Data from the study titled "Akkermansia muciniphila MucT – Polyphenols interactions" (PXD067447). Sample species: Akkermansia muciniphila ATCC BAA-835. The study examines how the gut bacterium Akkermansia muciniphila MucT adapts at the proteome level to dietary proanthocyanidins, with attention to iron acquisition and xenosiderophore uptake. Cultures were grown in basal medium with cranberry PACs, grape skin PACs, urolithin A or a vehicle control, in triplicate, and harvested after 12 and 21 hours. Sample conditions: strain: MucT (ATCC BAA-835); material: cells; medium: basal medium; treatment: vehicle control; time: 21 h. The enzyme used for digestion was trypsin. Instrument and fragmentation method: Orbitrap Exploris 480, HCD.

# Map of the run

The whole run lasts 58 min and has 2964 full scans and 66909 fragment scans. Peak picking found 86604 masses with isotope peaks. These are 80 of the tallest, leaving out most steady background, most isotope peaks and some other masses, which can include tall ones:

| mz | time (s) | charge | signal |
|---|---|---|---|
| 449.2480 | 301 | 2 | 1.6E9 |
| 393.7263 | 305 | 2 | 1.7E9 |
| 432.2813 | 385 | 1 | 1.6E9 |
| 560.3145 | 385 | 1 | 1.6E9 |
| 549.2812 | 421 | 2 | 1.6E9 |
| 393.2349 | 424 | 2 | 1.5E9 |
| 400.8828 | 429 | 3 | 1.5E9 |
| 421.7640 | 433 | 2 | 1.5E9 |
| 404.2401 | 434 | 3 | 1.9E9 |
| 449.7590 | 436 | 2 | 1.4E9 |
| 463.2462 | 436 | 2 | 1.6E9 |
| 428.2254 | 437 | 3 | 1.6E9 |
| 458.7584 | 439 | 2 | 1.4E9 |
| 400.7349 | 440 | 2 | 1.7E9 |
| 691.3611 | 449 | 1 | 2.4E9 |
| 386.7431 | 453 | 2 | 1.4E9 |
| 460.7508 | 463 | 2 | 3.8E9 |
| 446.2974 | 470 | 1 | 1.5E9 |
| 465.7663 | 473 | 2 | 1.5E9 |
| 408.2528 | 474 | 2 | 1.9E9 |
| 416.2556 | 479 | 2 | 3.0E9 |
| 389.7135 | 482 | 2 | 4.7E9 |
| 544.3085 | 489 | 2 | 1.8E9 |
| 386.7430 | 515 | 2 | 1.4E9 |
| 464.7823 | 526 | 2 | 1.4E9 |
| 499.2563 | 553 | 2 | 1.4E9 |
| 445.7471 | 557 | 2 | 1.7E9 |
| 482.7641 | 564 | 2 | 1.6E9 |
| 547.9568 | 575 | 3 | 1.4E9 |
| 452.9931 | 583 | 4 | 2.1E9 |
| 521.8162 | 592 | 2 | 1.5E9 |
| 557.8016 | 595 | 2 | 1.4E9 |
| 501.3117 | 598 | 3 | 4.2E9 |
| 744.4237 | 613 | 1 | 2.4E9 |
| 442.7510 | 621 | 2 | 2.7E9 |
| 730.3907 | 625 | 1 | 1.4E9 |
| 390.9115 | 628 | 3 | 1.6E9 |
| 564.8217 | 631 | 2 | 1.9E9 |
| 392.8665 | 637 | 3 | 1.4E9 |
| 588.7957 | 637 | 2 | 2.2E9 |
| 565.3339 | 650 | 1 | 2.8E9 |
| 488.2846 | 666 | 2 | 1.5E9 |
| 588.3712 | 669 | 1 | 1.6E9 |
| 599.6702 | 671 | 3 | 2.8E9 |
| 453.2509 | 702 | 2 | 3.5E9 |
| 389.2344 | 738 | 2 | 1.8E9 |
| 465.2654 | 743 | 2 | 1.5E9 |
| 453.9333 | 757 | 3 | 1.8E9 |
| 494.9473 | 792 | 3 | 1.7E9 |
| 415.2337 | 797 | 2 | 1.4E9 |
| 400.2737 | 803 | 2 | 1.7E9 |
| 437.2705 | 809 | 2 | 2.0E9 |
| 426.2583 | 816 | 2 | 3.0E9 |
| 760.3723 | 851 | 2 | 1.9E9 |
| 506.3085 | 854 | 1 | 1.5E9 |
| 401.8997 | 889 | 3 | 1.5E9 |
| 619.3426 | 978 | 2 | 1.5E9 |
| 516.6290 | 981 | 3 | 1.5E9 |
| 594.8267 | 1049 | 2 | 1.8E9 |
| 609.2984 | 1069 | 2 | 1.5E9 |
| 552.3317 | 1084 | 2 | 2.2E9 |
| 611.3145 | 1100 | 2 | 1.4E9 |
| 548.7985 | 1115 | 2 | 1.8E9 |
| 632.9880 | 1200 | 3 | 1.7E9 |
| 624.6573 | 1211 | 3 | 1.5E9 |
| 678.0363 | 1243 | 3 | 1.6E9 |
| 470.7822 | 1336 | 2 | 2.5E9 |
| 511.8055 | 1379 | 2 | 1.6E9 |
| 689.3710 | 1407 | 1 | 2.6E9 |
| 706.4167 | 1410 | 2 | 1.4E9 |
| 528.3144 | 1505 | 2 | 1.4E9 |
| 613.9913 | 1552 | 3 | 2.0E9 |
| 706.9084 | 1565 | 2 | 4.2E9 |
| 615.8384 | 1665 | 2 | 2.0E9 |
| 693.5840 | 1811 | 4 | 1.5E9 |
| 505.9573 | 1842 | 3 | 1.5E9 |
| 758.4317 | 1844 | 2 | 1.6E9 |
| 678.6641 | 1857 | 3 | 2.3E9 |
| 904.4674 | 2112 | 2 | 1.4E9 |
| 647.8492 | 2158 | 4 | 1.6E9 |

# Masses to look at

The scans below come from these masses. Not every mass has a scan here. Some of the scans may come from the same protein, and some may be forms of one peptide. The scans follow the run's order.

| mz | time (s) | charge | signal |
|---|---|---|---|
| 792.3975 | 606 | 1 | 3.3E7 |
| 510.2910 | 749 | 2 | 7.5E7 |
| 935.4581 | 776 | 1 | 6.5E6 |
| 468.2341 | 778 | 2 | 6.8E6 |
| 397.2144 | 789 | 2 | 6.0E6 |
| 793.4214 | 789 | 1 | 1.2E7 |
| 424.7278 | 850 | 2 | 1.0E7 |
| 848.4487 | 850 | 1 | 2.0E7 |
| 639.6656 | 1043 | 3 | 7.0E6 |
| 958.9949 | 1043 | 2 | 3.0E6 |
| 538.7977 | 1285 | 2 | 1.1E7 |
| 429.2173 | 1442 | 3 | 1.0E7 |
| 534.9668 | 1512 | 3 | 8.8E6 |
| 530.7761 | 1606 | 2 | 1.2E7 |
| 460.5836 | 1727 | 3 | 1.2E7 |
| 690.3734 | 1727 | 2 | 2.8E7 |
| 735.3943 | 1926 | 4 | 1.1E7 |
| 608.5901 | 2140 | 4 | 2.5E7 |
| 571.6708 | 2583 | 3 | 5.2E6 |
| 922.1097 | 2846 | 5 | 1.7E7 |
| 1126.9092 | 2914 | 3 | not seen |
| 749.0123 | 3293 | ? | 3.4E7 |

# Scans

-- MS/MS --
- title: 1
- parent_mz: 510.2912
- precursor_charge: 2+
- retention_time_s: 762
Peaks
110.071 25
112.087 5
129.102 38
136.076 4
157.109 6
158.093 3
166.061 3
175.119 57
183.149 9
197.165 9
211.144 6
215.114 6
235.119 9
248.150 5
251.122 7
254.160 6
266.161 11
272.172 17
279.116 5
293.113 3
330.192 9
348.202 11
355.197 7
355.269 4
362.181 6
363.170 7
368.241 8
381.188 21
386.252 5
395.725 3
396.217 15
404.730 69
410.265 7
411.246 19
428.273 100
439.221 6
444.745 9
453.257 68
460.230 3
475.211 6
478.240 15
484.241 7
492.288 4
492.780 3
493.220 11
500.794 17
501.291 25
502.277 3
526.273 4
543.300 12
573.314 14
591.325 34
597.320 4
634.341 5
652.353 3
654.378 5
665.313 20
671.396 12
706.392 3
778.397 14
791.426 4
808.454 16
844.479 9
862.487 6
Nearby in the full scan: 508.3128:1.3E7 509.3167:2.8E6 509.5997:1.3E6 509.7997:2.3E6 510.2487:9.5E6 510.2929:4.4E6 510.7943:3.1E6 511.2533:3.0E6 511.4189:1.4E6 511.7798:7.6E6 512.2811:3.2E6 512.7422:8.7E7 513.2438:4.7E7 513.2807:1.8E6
Sequence: KILPEKEY - likely
From: Uncharacterized protein (Amuc_1843, B2UN49), if the peptide is right
Fragment annotation:
imm(Y)	136.076
y2-H2O	293.113
b3	355.269
y6-NH3^2+	381.188
b7-NH3^2+	411.246
y3	439.221
precursor-H2O^2+	501.291
y5	665.313
y6	778.397

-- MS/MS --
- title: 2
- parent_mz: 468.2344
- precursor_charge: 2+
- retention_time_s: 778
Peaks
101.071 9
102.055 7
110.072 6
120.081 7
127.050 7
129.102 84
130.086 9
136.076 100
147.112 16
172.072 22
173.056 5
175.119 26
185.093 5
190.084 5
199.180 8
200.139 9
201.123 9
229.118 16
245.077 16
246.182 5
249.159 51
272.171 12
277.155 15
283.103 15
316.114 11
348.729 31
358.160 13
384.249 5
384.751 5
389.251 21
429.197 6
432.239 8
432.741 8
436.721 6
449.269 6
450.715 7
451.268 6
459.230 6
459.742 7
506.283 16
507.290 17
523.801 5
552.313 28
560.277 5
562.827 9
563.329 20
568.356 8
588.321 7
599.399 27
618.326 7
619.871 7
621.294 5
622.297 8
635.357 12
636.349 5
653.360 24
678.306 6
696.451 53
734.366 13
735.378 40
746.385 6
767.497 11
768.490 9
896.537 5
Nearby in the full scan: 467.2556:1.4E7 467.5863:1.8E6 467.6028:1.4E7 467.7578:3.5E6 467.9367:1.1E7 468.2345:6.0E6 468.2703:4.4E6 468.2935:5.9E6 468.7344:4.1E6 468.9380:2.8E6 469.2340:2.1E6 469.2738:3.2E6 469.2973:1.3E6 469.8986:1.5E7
Sequence: DGQQFNVK - probable
From: 2-alkenal reductase (Amuc_0810, B2UQA8)
Fragment annotation:
imm(Q)	101.071
imm(F)	120.081
y1-H2O	129.102
y1-NH3	130.086
y1	147.112
b2	173.056
y2	246.182
b3-H2O	283.103
precursor-H2O^2+	459.230
y4	507.290
y5-NH3	618.326
y5	635.357
y6-NH3	746.385

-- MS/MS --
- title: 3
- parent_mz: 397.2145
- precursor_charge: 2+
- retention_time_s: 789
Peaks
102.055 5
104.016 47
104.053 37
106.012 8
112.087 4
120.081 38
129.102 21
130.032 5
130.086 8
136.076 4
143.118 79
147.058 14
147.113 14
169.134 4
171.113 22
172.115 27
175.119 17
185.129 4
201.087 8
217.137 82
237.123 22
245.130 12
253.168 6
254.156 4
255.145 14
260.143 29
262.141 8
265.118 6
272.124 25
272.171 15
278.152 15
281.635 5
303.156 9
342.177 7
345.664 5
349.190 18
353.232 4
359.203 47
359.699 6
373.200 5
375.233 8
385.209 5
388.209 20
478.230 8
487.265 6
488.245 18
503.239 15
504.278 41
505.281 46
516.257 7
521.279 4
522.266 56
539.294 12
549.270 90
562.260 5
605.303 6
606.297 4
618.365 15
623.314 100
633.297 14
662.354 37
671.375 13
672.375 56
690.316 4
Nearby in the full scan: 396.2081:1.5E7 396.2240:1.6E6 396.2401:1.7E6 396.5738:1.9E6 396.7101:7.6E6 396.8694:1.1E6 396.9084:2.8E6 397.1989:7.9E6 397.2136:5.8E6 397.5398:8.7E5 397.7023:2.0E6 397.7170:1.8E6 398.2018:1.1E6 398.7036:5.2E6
Sequence: GLTYSPR - probable
From: Restriction modification system DNA specificity domain (Amuc_1914, B2UNL1)
Fragment annotation:
imm(R-NH3)	112.087
imm(Y)	136.076
a2	143.118
b2	171.113
y1	175.119
y2-NH3	255.145
y2	272.171
y5-H2O^2+	303.156
y3-NH3	342.177
y3	359.203
y6-H2O^2+	359.699
precursor-H2O^2+	388.209
y4	522.266
y5-H2O	605.303
y5	623.314

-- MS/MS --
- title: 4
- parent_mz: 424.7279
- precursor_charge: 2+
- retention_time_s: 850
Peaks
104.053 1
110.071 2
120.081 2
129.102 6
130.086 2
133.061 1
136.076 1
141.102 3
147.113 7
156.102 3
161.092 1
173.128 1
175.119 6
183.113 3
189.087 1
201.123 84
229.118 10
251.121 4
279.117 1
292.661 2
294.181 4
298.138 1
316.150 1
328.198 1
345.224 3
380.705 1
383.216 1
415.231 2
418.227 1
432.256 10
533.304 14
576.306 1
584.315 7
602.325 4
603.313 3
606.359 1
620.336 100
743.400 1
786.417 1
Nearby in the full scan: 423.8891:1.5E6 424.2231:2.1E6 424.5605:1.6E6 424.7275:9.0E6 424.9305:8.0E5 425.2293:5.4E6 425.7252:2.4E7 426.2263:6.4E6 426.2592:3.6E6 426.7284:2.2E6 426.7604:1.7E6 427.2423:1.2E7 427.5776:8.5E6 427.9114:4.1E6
Sequence: DISTSGIR - confident
From: Restriction modification system DNA specificity domain (Amuc_1914, B2UNL1)
Fragment annotation:
internal ST-CO	161.092
y1	175.119
internal ST	189.087
a2	201.123
b2	229.118
b3-H2O	298.138
b3	316.150
y3-NH3	328.198
y3	345.224
y4-NH3	415.231
y4	432.256
y5	533.304
y6-H2O	602.325
y6-NH3	603.313
y6	620.336

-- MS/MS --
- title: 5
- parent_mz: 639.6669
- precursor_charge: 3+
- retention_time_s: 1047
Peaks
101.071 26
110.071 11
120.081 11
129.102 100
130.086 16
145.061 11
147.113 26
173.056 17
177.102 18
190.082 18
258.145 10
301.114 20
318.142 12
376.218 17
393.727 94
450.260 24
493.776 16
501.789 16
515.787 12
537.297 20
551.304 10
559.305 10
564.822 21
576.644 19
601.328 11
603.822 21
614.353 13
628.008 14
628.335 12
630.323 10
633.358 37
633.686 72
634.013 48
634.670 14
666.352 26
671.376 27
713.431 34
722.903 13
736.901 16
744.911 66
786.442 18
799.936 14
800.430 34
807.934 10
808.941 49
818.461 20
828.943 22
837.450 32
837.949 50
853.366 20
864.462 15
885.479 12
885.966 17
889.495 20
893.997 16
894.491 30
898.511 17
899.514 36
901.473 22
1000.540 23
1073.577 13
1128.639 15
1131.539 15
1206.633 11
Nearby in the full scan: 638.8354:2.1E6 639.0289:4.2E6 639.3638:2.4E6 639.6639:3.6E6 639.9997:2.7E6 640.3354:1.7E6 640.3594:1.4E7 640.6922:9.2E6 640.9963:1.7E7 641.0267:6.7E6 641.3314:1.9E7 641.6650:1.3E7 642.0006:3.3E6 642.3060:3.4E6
Sequence: DGQQFNVKVDARPVSEK - confident
From: 2-alkenal reductase (Amuc_0810, B2UQA8)
Fragment annotation:
imm(Q)	101.071
imm(F)	120.081
y1-H2O	129.102
y1-NH3	130.086
a2	145.061
y1	147.113
b2	173.056
y2-H2O	258.145
b3	301.114
y7^2+	393.727
y5	559.305
y10^2+	564.822
y11^2+	614.353
y12^2+	671.376
y13^2+	744.911
y7	786.442
y14-H2O^2+	799.936
y14-NH3^2+	800.430
y14^2+	808.941
y15-NH3^2+	864.462
y8	901.473
y9	1000.540
y10	1128.639
b10	1131.539
Another precursor seems to contribute: RVVKTEPGYATELVTQK (3+, m/z 640.36): y3 376.218, b6 713.431, y7 818.461, y8 889.495, y11 1206.633

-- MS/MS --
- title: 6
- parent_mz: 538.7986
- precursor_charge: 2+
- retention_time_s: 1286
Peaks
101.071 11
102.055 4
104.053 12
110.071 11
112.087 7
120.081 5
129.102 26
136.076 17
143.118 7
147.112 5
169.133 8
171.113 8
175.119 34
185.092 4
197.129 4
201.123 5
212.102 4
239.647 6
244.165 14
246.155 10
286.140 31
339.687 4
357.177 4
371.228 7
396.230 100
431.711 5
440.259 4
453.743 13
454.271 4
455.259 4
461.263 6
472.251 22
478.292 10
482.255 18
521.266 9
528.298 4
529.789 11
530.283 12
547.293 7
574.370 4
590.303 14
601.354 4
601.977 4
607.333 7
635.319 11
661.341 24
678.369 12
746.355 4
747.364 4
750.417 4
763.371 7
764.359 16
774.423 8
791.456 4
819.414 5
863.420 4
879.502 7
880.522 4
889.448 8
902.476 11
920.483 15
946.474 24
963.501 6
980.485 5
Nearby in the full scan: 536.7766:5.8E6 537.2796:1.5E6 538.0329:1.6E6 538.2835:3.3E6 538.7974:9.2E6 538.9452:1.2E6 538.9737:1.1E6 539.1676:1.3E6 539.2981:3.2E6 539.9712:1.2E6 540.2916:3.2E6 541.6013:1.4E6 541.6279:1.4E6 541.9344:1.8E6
Sequence: LGDLAEFRR - confident
From: Restriction modification system DNA specificity domain (Amuc_1914, B2UNL1)
Fragment annotation:
imm(E)	102.055
imm(R-NH3)	112.087
imm(F)	120.081
a2	143.118
b2	171.113
y1	175.119
b3	286.140
y5^2+	339.687
internal GDLA	357.177
y6^2+	396.230
y7^2+	453.743
y3-NH3	461.263
y3	478.292
y8^2+	482.255
precursor-H2O^2+	529.789
precursor-NH3^2+	530.283
y4-NH3	590.303
y4	607.333
y5-NH3	661.341
y5	678.369
y6-NH3	774.423
y6	791.456
y7-NH3	889.448
b8	902.476
y8-NH3	946.474
y8	963.501

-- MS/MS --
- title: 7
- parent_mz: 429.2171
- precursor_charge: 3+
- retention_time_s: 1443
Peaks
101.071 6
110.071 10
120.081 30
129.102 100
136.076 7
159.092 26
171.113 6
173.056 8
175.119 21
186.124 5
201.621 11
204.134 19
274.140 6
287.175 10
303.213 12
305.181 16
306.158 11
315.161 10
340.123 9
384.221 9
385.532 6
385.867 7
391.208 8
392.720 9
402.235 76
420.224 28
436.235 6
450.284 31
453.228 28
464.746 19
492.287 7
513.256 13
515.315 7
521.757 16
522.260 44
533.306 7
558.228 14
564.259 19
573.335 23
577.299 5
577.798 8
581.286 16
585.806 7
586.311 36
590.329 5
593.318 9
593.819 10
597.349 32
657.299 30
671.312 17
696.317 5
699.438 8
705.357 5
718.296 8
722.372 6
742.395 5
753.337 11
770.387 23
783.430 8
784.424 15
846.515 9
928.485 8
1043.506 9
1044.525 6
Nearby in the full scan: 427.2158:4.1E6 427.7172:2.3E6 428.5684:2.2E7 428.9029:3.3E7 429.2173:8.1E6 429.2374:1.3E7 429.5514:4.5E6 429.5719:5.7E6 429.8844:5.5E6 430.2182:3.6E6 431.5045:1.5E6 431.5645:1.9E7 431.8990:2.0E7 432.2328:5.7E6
Sequence: KQYLGDQFRM - confident
From: ABC transporter related (Amuc_0679, B2UPY1)
Fragment annotation:
imm(Q)	101.071
b2-H2O^2+	120.081
imm(Y)	136.076
y2	306.158
b3	420.224
y3	453.228
b4	533.306
y4-NH3	564.259
y4	581.286
b5	590.329
y5	696.317
b6	705.357
y6	753.337
Another precursor seems to contribute: VSDHFAIIPTGK (3+, m/z 428.90): y2 204.134, y3 305.181, y4 402.235, y5 515.315, b6 657.299, y7 699.438, b7 770.387

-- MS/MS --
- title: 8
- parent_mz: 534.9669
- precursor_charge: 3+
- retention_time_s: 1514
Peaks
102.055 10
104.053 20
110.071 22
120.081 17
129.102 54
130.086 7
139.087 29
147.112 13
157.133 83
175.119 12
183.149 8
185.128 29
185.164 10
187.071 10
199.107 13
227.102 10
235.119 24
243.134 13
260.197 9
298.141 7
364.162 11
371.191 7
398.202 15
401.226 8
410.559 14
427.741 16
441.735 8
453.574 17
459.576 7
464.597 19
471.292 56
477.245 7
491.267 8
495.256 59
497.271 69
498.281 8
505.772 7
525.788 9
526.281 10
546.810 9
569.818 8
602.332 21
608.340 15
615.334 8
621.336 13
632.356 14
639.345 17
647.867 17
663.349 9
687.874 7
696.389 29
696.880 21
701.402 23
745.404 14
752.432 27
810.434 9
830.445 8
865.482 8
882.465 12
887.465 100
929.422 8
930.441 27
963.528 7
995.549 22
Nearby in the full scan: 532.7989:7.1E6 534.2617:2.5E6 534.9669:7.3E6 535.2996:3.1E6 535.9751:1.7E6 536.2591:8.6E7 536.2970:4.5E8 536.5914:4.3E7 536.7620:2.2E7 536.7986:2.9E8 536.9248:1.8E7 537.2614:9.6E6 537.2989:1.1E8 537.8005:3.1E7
Sequence: IPEATKGNAIIPHEL - confident
From: 2-alkenal reductase (Amuc_0810, B2UQA8)
Fragment annotation:
imm(E)	102.055
imm(H)	110.071
a2	183.149
y2-H2O	243.134
internal PEA	298.141
internal PHE	364.162
y3	398.202
b9^2+	441.735
y4-H2O	477.245
y4	495.256
y14^3+	497.271
b10^2+	498.281
y5	608.340
y12^2+	632.356
y13-H2O^2+	687.874
y13^2+	696.880
y14^2+	745.404
b9	882.465
y9	963.528
b10	995.549

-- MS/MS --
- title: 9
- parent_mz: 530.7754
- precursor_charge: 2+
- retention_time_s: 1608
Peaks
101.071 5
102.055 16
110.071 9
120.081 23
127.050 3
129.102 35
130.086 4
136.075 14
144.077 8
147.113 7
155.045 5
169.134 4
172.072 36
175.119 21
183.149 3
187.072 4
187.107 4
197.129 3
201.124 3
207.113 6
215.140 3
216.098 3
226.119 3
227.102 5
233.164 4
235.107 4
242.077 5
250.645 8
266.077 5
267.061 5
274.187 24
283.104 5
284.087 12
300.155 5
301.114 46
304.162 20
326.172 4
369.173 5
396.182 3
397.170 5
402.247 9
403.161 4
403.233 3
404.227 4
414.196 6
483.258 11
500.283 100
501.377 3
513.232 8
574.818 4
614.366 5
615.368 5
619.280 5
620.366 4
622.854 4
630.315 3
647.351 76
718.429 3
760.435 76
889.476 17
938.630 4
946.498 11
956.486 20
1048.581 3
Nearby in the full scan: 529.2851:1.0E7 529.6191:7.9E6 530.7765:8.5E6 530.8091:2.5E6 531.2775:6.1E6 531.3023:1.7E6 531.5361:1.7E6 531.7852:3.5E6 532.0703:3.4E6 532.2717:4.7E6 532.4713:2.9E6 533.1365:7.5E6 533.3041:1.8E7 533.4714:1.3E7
Sequence: NGELFPEVR - confident
From: Restriction modification system DNA specificity domain (Amuc_1914, B2UNL1)
Fragment annotation:
imm(E)	102.055
imm(F)	120.081
a2	144.077
b2-NH3	155.045
b2	172.072
y1	175.119
internal GE	187.072
internal PE	227.102
y4^2+	250.645
y2	274.187
b3-H2O	283.104
b3-NH3	284.087
internal GEL	300.155
b3	301.114
internal PEV	326.172
b4-NH3	397.170
y3	403.233
b4	414.196
y4-NH3	483.258
y4	500.283
y5	647.351
y6	760.435
y7	889.476
y8	946.498

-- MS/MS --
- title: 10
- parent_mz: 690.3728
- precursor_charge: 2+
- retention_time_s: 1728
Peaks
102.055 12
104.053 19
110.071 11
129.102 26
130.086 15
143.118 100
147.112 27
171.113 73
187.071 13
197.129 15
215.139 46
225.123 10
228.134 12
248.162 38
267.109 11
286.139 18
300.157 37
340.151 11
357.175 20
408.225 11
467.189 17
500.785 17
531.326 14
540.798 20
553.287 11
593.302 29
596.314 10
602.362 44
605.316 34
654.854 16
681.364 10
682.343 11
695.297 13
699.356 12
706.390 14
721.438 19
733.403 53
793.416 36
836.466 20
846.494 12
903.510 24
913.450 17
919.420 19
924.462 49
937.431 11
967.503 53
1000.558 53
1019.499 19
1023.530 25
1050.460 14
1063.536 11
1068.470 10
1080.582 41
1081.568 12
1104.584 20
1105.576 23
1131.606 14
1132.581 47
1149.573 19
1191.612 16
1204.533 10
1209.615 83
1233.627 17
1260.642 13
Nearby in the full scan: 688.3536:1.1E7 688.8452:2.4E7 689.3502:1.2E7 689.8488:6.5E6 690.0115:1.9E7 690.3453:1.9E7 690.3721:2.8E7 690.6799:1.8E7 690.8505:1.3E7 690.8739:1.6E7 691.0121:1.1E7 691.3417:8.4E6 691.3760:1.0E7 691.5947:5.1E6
Sequence: AVELMDRFGITK - confident
From: ABC transporter related (Amuc_0679, B2UPY1)
Fragment annotation:
imm(E)	102.055
imm(M)	104.053
y1-H2O	129.102
y1-NH3	130.086
a2	143.118
y1	147.112
b2	171.113
internal IT-H2O	197.129
internal IT	215.139
y2	248.162
b3	300.157
y9^2+	540.798
y10-H2O^2+	596.314
y10^2+	605.316
y11^2+	654.854
precursor-H2O^2+	681.364
y6	721.438
y7	836.466
y8	967.503
b9	1019.499
y9	1080.582
a10	1104.584
b10	1132.581
y10-H2O	1191.612
y10	1209.615
b11	1233.627
Another precursor seems to contribute: ELDIAEHEMPGLMAVREK (3+, m/z 690.01): y4 531.326, y5 602.362, y6 733.403, y8 903.510, b8 937.431, y9 1000.558, b9 1068.470, y10 1131.606, y11 1260.642

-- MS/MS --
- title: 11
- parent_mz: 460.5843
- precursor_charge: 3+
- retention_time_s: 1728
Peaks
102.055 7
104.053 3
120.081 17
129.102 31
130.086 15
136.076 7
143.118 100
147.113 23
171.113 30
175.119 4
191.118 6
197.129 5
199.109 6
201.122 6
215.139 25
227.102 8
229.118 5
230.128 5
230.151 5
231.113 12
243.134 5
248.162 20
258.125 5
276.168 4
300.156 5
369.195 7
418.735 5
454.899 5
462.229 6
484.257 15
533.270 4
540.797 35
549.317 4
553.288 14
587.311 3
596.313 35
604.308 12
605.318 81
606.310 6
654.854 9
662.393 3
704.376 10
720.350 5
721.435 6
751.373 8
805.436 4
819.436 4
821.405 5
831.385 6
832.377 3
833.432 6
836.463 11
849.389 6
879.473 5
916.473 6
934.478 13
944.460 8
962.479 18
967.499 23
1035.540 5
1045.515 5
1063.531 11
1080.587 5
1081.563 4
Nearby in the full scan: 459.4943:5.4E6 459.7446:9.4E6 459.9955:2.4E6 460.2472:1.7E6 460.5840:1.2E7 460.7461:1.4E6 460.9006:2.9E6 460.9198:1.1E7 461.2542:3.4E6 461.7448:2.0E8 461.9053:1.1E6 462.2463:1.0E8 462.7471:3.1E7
The same neutral mass as scan 10, in a different charge state and at about the same time. The peaks in common include scan 10's y2, y6, y7, y8, y9, y9^2+, y10^2+ and y11^2+.
Sequence: AVELMDRFGITK - confident
From: ABC transporter related (Amuc_0679, B2UPY1)
Fragment annotation:
imm(E)	102.055
imm(M)	104.053
imm(F)	120.081
y1-H2O	129.102
y1-NH3	130.086
a2	143.118
y1	147.113
b2	171.113
internal IT-H2O	197.129
y4-NH3^2+	201.122
internal IT	215.139
internal VE	229.118
y2-H2O	230.151
internal EL	243.134
y2	248.162
b3	300.156
y7^2+	418.735
y8^2+	484.257
y9^2+	540.797
y10-H2O^2+	596.313
y10^2+	605.318
y11^2+	654.854
y6	721.435
y7-NH3	819.436
y7	836.463
a8	934.478
b8-H2O	944.460
b8	962.479
y8	967.499
y9	1080.587
Another precursor seems to contribute: QFPEKFAEWAK (3+, m/z 460.90): y4 533.270, y5 604.308, y6 751.373, y7 879.473

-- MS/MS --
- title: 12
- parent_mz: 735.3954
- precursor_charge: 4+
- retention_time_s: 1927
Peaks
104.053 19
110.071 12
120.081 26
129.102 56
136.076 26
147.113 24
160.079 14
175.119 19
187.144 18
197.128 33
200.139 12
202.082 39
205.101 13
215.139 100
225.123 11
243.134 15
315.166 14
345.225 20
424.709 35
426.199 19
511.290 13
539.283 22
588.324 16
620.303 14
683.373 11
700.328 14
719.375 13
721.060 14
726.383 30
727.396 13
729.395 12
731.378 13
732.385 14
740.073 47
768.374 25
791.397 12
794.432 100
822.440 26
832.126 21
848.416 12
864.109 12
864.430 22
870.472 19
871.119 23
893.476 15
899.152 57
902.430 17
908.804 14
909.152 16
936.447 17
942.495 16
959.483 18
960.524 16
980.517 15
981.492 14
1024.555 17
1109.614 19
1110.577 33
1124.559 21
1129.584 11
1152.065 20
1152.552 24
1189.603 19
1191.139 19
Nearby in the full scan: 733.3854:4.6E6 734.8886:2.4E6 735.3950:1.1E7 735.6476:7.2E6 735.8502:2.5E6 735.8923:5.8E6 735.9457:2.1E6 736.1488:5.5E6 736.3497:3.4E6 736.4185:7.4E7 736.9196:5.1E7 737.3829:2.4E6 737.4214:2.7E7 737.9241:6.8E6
Sequence: ITIFGDHTVSIYKPQKPFFVATDGTR - probable
From: Restriction modification system DNA specificity domain (Amuc_1914, B2UNL1)
Fragment annotation:
imm(H)	110.071
imm(F)	120.081
imm(Y)	136.076
y1	175.119
a2	187.144
b2-H2O	197.128
b2	215.139
y8-H2O^2+	424.709
y6	620.303
y7	719.375
b13-H2O^2+	729.395
y13^2+	732.385
y8-H2O	848.416
y23^3+	871.119
y24^3+	908.804
y25^3+	942.495
y10	1110.577

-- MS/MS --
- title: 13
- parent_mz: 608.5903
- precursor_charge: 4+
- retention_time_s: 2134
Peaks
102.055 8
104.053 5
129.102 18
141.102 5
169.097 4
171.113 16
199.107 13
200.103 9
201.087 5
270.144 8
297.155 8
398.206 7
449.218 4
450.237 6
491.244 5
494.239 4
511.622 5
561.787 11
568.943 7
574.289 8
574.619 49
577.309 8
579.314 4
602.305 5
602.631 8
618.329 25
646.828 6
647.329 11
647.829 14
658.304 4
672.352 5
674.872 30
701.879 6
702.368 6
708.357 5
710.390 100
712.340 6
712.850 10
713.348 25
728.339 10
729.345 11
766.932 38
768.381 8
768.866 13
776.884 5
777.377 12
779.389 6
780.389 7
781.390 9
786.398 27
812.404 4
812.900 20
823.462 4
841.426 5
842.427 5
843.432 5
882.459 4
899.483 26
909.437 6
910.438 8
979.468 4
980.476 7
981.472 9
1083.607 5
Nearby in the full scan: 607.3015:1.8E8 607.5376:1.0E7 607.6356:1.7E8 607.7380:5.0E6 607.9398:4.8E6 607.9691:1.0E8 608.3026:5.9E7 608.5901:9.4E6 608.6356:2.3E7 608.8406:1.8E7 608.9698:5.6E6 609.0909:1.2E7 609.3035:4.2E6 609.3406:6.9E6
Sequence: KLSVEDNLLAILQTRKDMTSR - probable
From: ABC transporter related (Amuc_0679, B2UPY1)
Fragment annotation:
imm(E)	102.055
imm(M)	104.053
y4	494.239
y13^3+	511.622
y9^2+	561.787
y10^2+	618.329
b6	672.352
y11^2+	674.872
y12-NH3^2+	701.879
y12^2+	710.390
y13^2+	766.932
b7-H2O	768.381
b7	786.398
b8-NH3	882.459
b8	899.483
b10	1083.607
Another precursor seems to contribute: TPAQMGAALAEAMKNKGM (3+, m/z 607.30): b2 199.107, b3 270.144, y4 449.218, y5 577.309, y6 708.357, b8 728.339, y7 779.389, b9 841.426, y9 979.468

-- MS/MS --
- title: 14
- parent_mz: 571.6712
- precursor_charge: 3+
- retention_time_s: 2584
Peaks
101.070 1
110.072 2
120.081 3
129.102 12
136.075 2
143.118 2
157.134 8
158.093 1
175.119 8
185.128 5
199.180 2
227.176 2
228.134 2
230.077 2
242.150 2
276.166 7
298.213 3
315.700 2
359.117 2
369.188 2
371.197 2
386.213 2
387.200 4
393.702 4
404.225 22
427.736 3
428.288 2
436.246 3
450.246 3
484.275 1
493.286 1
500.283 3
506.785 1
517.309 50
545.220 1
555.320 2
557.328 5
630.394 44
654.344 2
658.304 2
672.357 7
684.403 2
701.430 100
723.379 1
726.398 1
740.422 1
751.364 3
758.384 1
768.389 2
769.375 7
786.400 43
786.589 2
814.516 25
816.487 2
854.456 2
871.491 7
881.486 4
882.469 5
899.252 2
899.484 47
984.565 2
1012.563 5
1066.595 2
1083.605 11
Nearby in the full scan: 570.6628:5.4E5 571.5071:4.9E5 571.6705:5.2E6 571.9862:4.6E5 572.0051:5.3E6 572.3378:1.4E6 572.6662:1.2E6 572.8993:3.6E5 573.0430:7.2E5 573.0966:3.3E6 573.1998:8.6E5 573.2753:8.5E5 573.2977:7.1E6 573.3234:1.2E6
Compared with scan 13, this peptide measures about 718.34 Da lighter. Recurring here: that scan's b6, b7, b8 and b10. Moved by the same mass, divided by the ion's charge: scan 13's y11^2+ to 315.700 (y5^2+ here).
Sequence: KLSVEDNLLAILQTR - confident
From: ABC transporter related (Amuc_0679, B2UPY1)
Fragment annotation:
imm(Q)	101.070
internal LA-CO	157.134
y1-NH3	158.093
y1	175.119
internal LA	185.128
internal LL-CO	199.180
internal LL	227.176
internal NL	228.134
internal DN	230.077
internal LQ	242.150
y2	276.166
internal LLA	298.213
y5^2+	315.700
internal EDN	359.117
y3-H2O	386.213
y3-NH3	387.200
b7^2+	393.702
y3	404.225
b4	428.288
b8^2+	450.246
y4-NH3	500.283
b9^2+	506.785
y4	517.309
b5	557.328
y5	630.394
b6-H2O	654.344
b6	672.357
y6-NH3	684.403
y6	701.430
b7-H2O	768.389
b7-NH3	769.375
b7	786.400
y7	814.516
a8	871.491
b8	899.484
b9	1012.563
b10	1083.605

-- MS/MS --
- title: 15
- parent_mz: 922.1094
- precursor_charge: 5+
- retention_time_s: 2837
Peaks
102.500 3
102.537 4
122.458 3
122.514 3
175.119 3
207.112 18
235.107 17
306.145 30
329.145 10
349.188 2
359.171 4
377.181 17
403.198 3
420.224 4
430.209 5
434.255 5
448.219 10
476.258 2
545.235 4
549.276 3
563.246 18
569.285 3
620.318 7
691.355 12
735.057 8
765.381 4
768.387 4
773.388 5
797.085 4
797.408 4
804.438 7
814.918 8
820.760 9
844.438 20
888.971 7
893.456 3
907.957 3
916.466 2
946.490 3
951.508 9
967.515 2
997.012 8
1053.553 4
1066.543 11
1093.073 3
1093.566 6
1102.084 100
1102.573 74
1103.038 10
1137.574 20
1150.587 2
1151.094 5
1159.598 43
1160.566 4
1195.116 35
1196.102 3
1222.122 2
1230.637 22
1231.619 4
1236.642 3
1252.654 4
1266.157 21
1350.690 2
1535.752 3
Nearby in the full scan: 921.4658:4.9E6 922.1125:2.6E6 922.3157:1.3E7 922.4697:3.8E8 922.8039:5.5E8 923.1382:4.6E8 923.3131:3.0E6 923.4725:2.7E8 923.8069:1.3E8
Sequence: no peptide assigned
Several fragments fit a peptide of similar m/z: SFAAADPLTDKIGQNVADFLAADMKR (3+, m/z 922.47): y1 175.119, b2 235.107, b3 306.145, b4 377.181, y3 434.255, b5 448.219, b6 563.246, y5 620.318, y6 691.355, b8 773.388, y7 804.438, y8 951.508, y10 1137.574, b12 1230.637, y11 1236.642, y12 1350.690

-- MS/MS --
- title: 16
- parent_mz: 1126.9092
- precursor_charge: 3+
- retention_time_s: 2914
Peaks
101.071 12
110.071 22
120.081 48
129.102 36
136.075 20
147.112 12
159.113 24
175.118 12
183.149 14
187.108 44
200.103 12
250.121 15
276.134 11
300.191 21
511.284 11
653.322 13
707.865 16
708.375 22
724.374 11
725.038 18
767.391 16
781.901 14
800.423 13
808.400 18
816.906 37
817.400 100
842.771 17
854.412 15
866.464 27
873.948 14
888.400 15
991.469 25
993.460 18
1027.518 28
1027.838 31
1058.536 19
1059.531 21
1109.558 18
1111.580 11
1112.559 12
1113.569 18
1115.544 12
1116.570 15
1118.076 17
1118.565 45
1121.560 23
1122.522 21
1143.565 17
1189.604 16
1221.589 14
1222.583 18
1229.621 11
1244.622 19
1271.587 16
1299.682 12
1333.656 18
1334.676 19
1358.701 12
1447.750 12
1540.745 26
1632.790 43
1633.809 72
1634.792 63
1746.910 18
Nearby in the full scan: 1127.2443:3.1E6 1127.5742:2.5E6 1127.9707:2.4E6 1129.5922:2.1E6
Sequence: no confident match

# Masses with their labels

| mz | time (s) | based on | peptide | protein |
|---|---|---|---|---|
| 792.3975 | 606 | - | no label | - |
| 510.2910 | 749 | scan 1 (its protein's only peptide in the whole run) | KILPEKEY (uncertain) | Uncharacterized protein (B2UN49), if the peptide is right (rests on one peptide) |
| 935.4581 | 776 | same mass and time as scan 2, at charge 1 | DGQQFNVK | 2-alkenal reductase (B2UQA8) |
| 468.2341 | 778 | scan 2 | DGQQFNVK | 2-alkenal reductase (B2UQA8) |
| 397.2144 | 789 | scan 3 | GLTYSPR | Restriction modification system DNA specificity domain (B2UNL1) |
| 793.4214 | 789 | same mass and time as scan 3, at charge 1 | GLTYSPR | Restriction modification system DNA specificity domain (B2UNL1) |
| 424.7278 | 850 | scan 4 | DISTSGIR | Restriction modification system DNA specificity domain (B2UNL1) |
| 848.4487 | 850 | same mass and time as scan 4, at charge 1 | DISTSGIR | Restriction modification system DNA specificity domain (B2UNL1) |
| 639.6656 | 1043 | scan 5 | DGQQFNVKVDARPVSEK | 2-alkenal reductase (B2UQA8) |
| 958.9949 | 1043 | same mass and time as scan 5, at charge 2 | DGQQFNVKVDARPVSEK | 2-alkenal reductase (B2UQA8) |
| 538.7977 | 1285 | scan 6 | LGDLAEFRR | Restriction modification system DNA specificity domain (B2UNL1) |
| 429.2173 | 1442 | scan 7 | KQYLGDQFRM | ABC transporter related (B2UPY1) |
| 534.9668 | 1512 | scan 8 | IPEATKGNAIIPHEL | 2-alkenal reductase (B2UQA8) |
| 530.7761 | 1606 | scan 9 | NGELFPEVR | Restriction modification system DNA specificity domain (B2UNL1) |
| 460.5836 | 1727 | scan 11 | AVELMDRFGITK | ABC transporter related (B2UPY1) |
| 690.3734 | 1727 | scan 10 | AVELMDRFGITK | ABC transporter related (B2UPY1) |
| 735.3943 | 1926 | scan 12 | ITIFGDHTVSIYKPQKPFFVATDGTR | Restriction modification system DNA specificity domain (B2UNL1) |
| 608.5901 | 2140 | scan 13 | KLSVEDNLLAILQTRKDMTSR | ABC transporter related (B2UPY1) |
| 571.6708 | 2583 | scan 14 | KLSVEDNLLAILQTR | ABC transporter related (B2UPY1) |
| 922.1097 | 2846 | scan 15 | no label | - |
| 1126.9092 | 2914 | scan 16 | no label | - |
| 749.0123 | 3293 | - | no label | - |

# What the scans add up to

- Scans 2, 5 and 8: 3 peptides of 2-alkenal reductase (Amuc_0810, B2UQA8). These scans cover residues 451-467 and 473-487 of its 487 residues.
- Scans 3, 4, 6, 9 and 12: 5 peptides of Restriction modification system DNA specificity domain (Amuc_1914, B2UNL1). These scans cover residues 24-47, 210-218 and 278-303 of its 386 residues.
- Scans 7, 10, 11, 13 and 14: 4 peptides of ABC transporter related (Amuc_0679, B2UPY1). These scans cover residues 98-118, 124-135 and 239-248 of its 248 residues.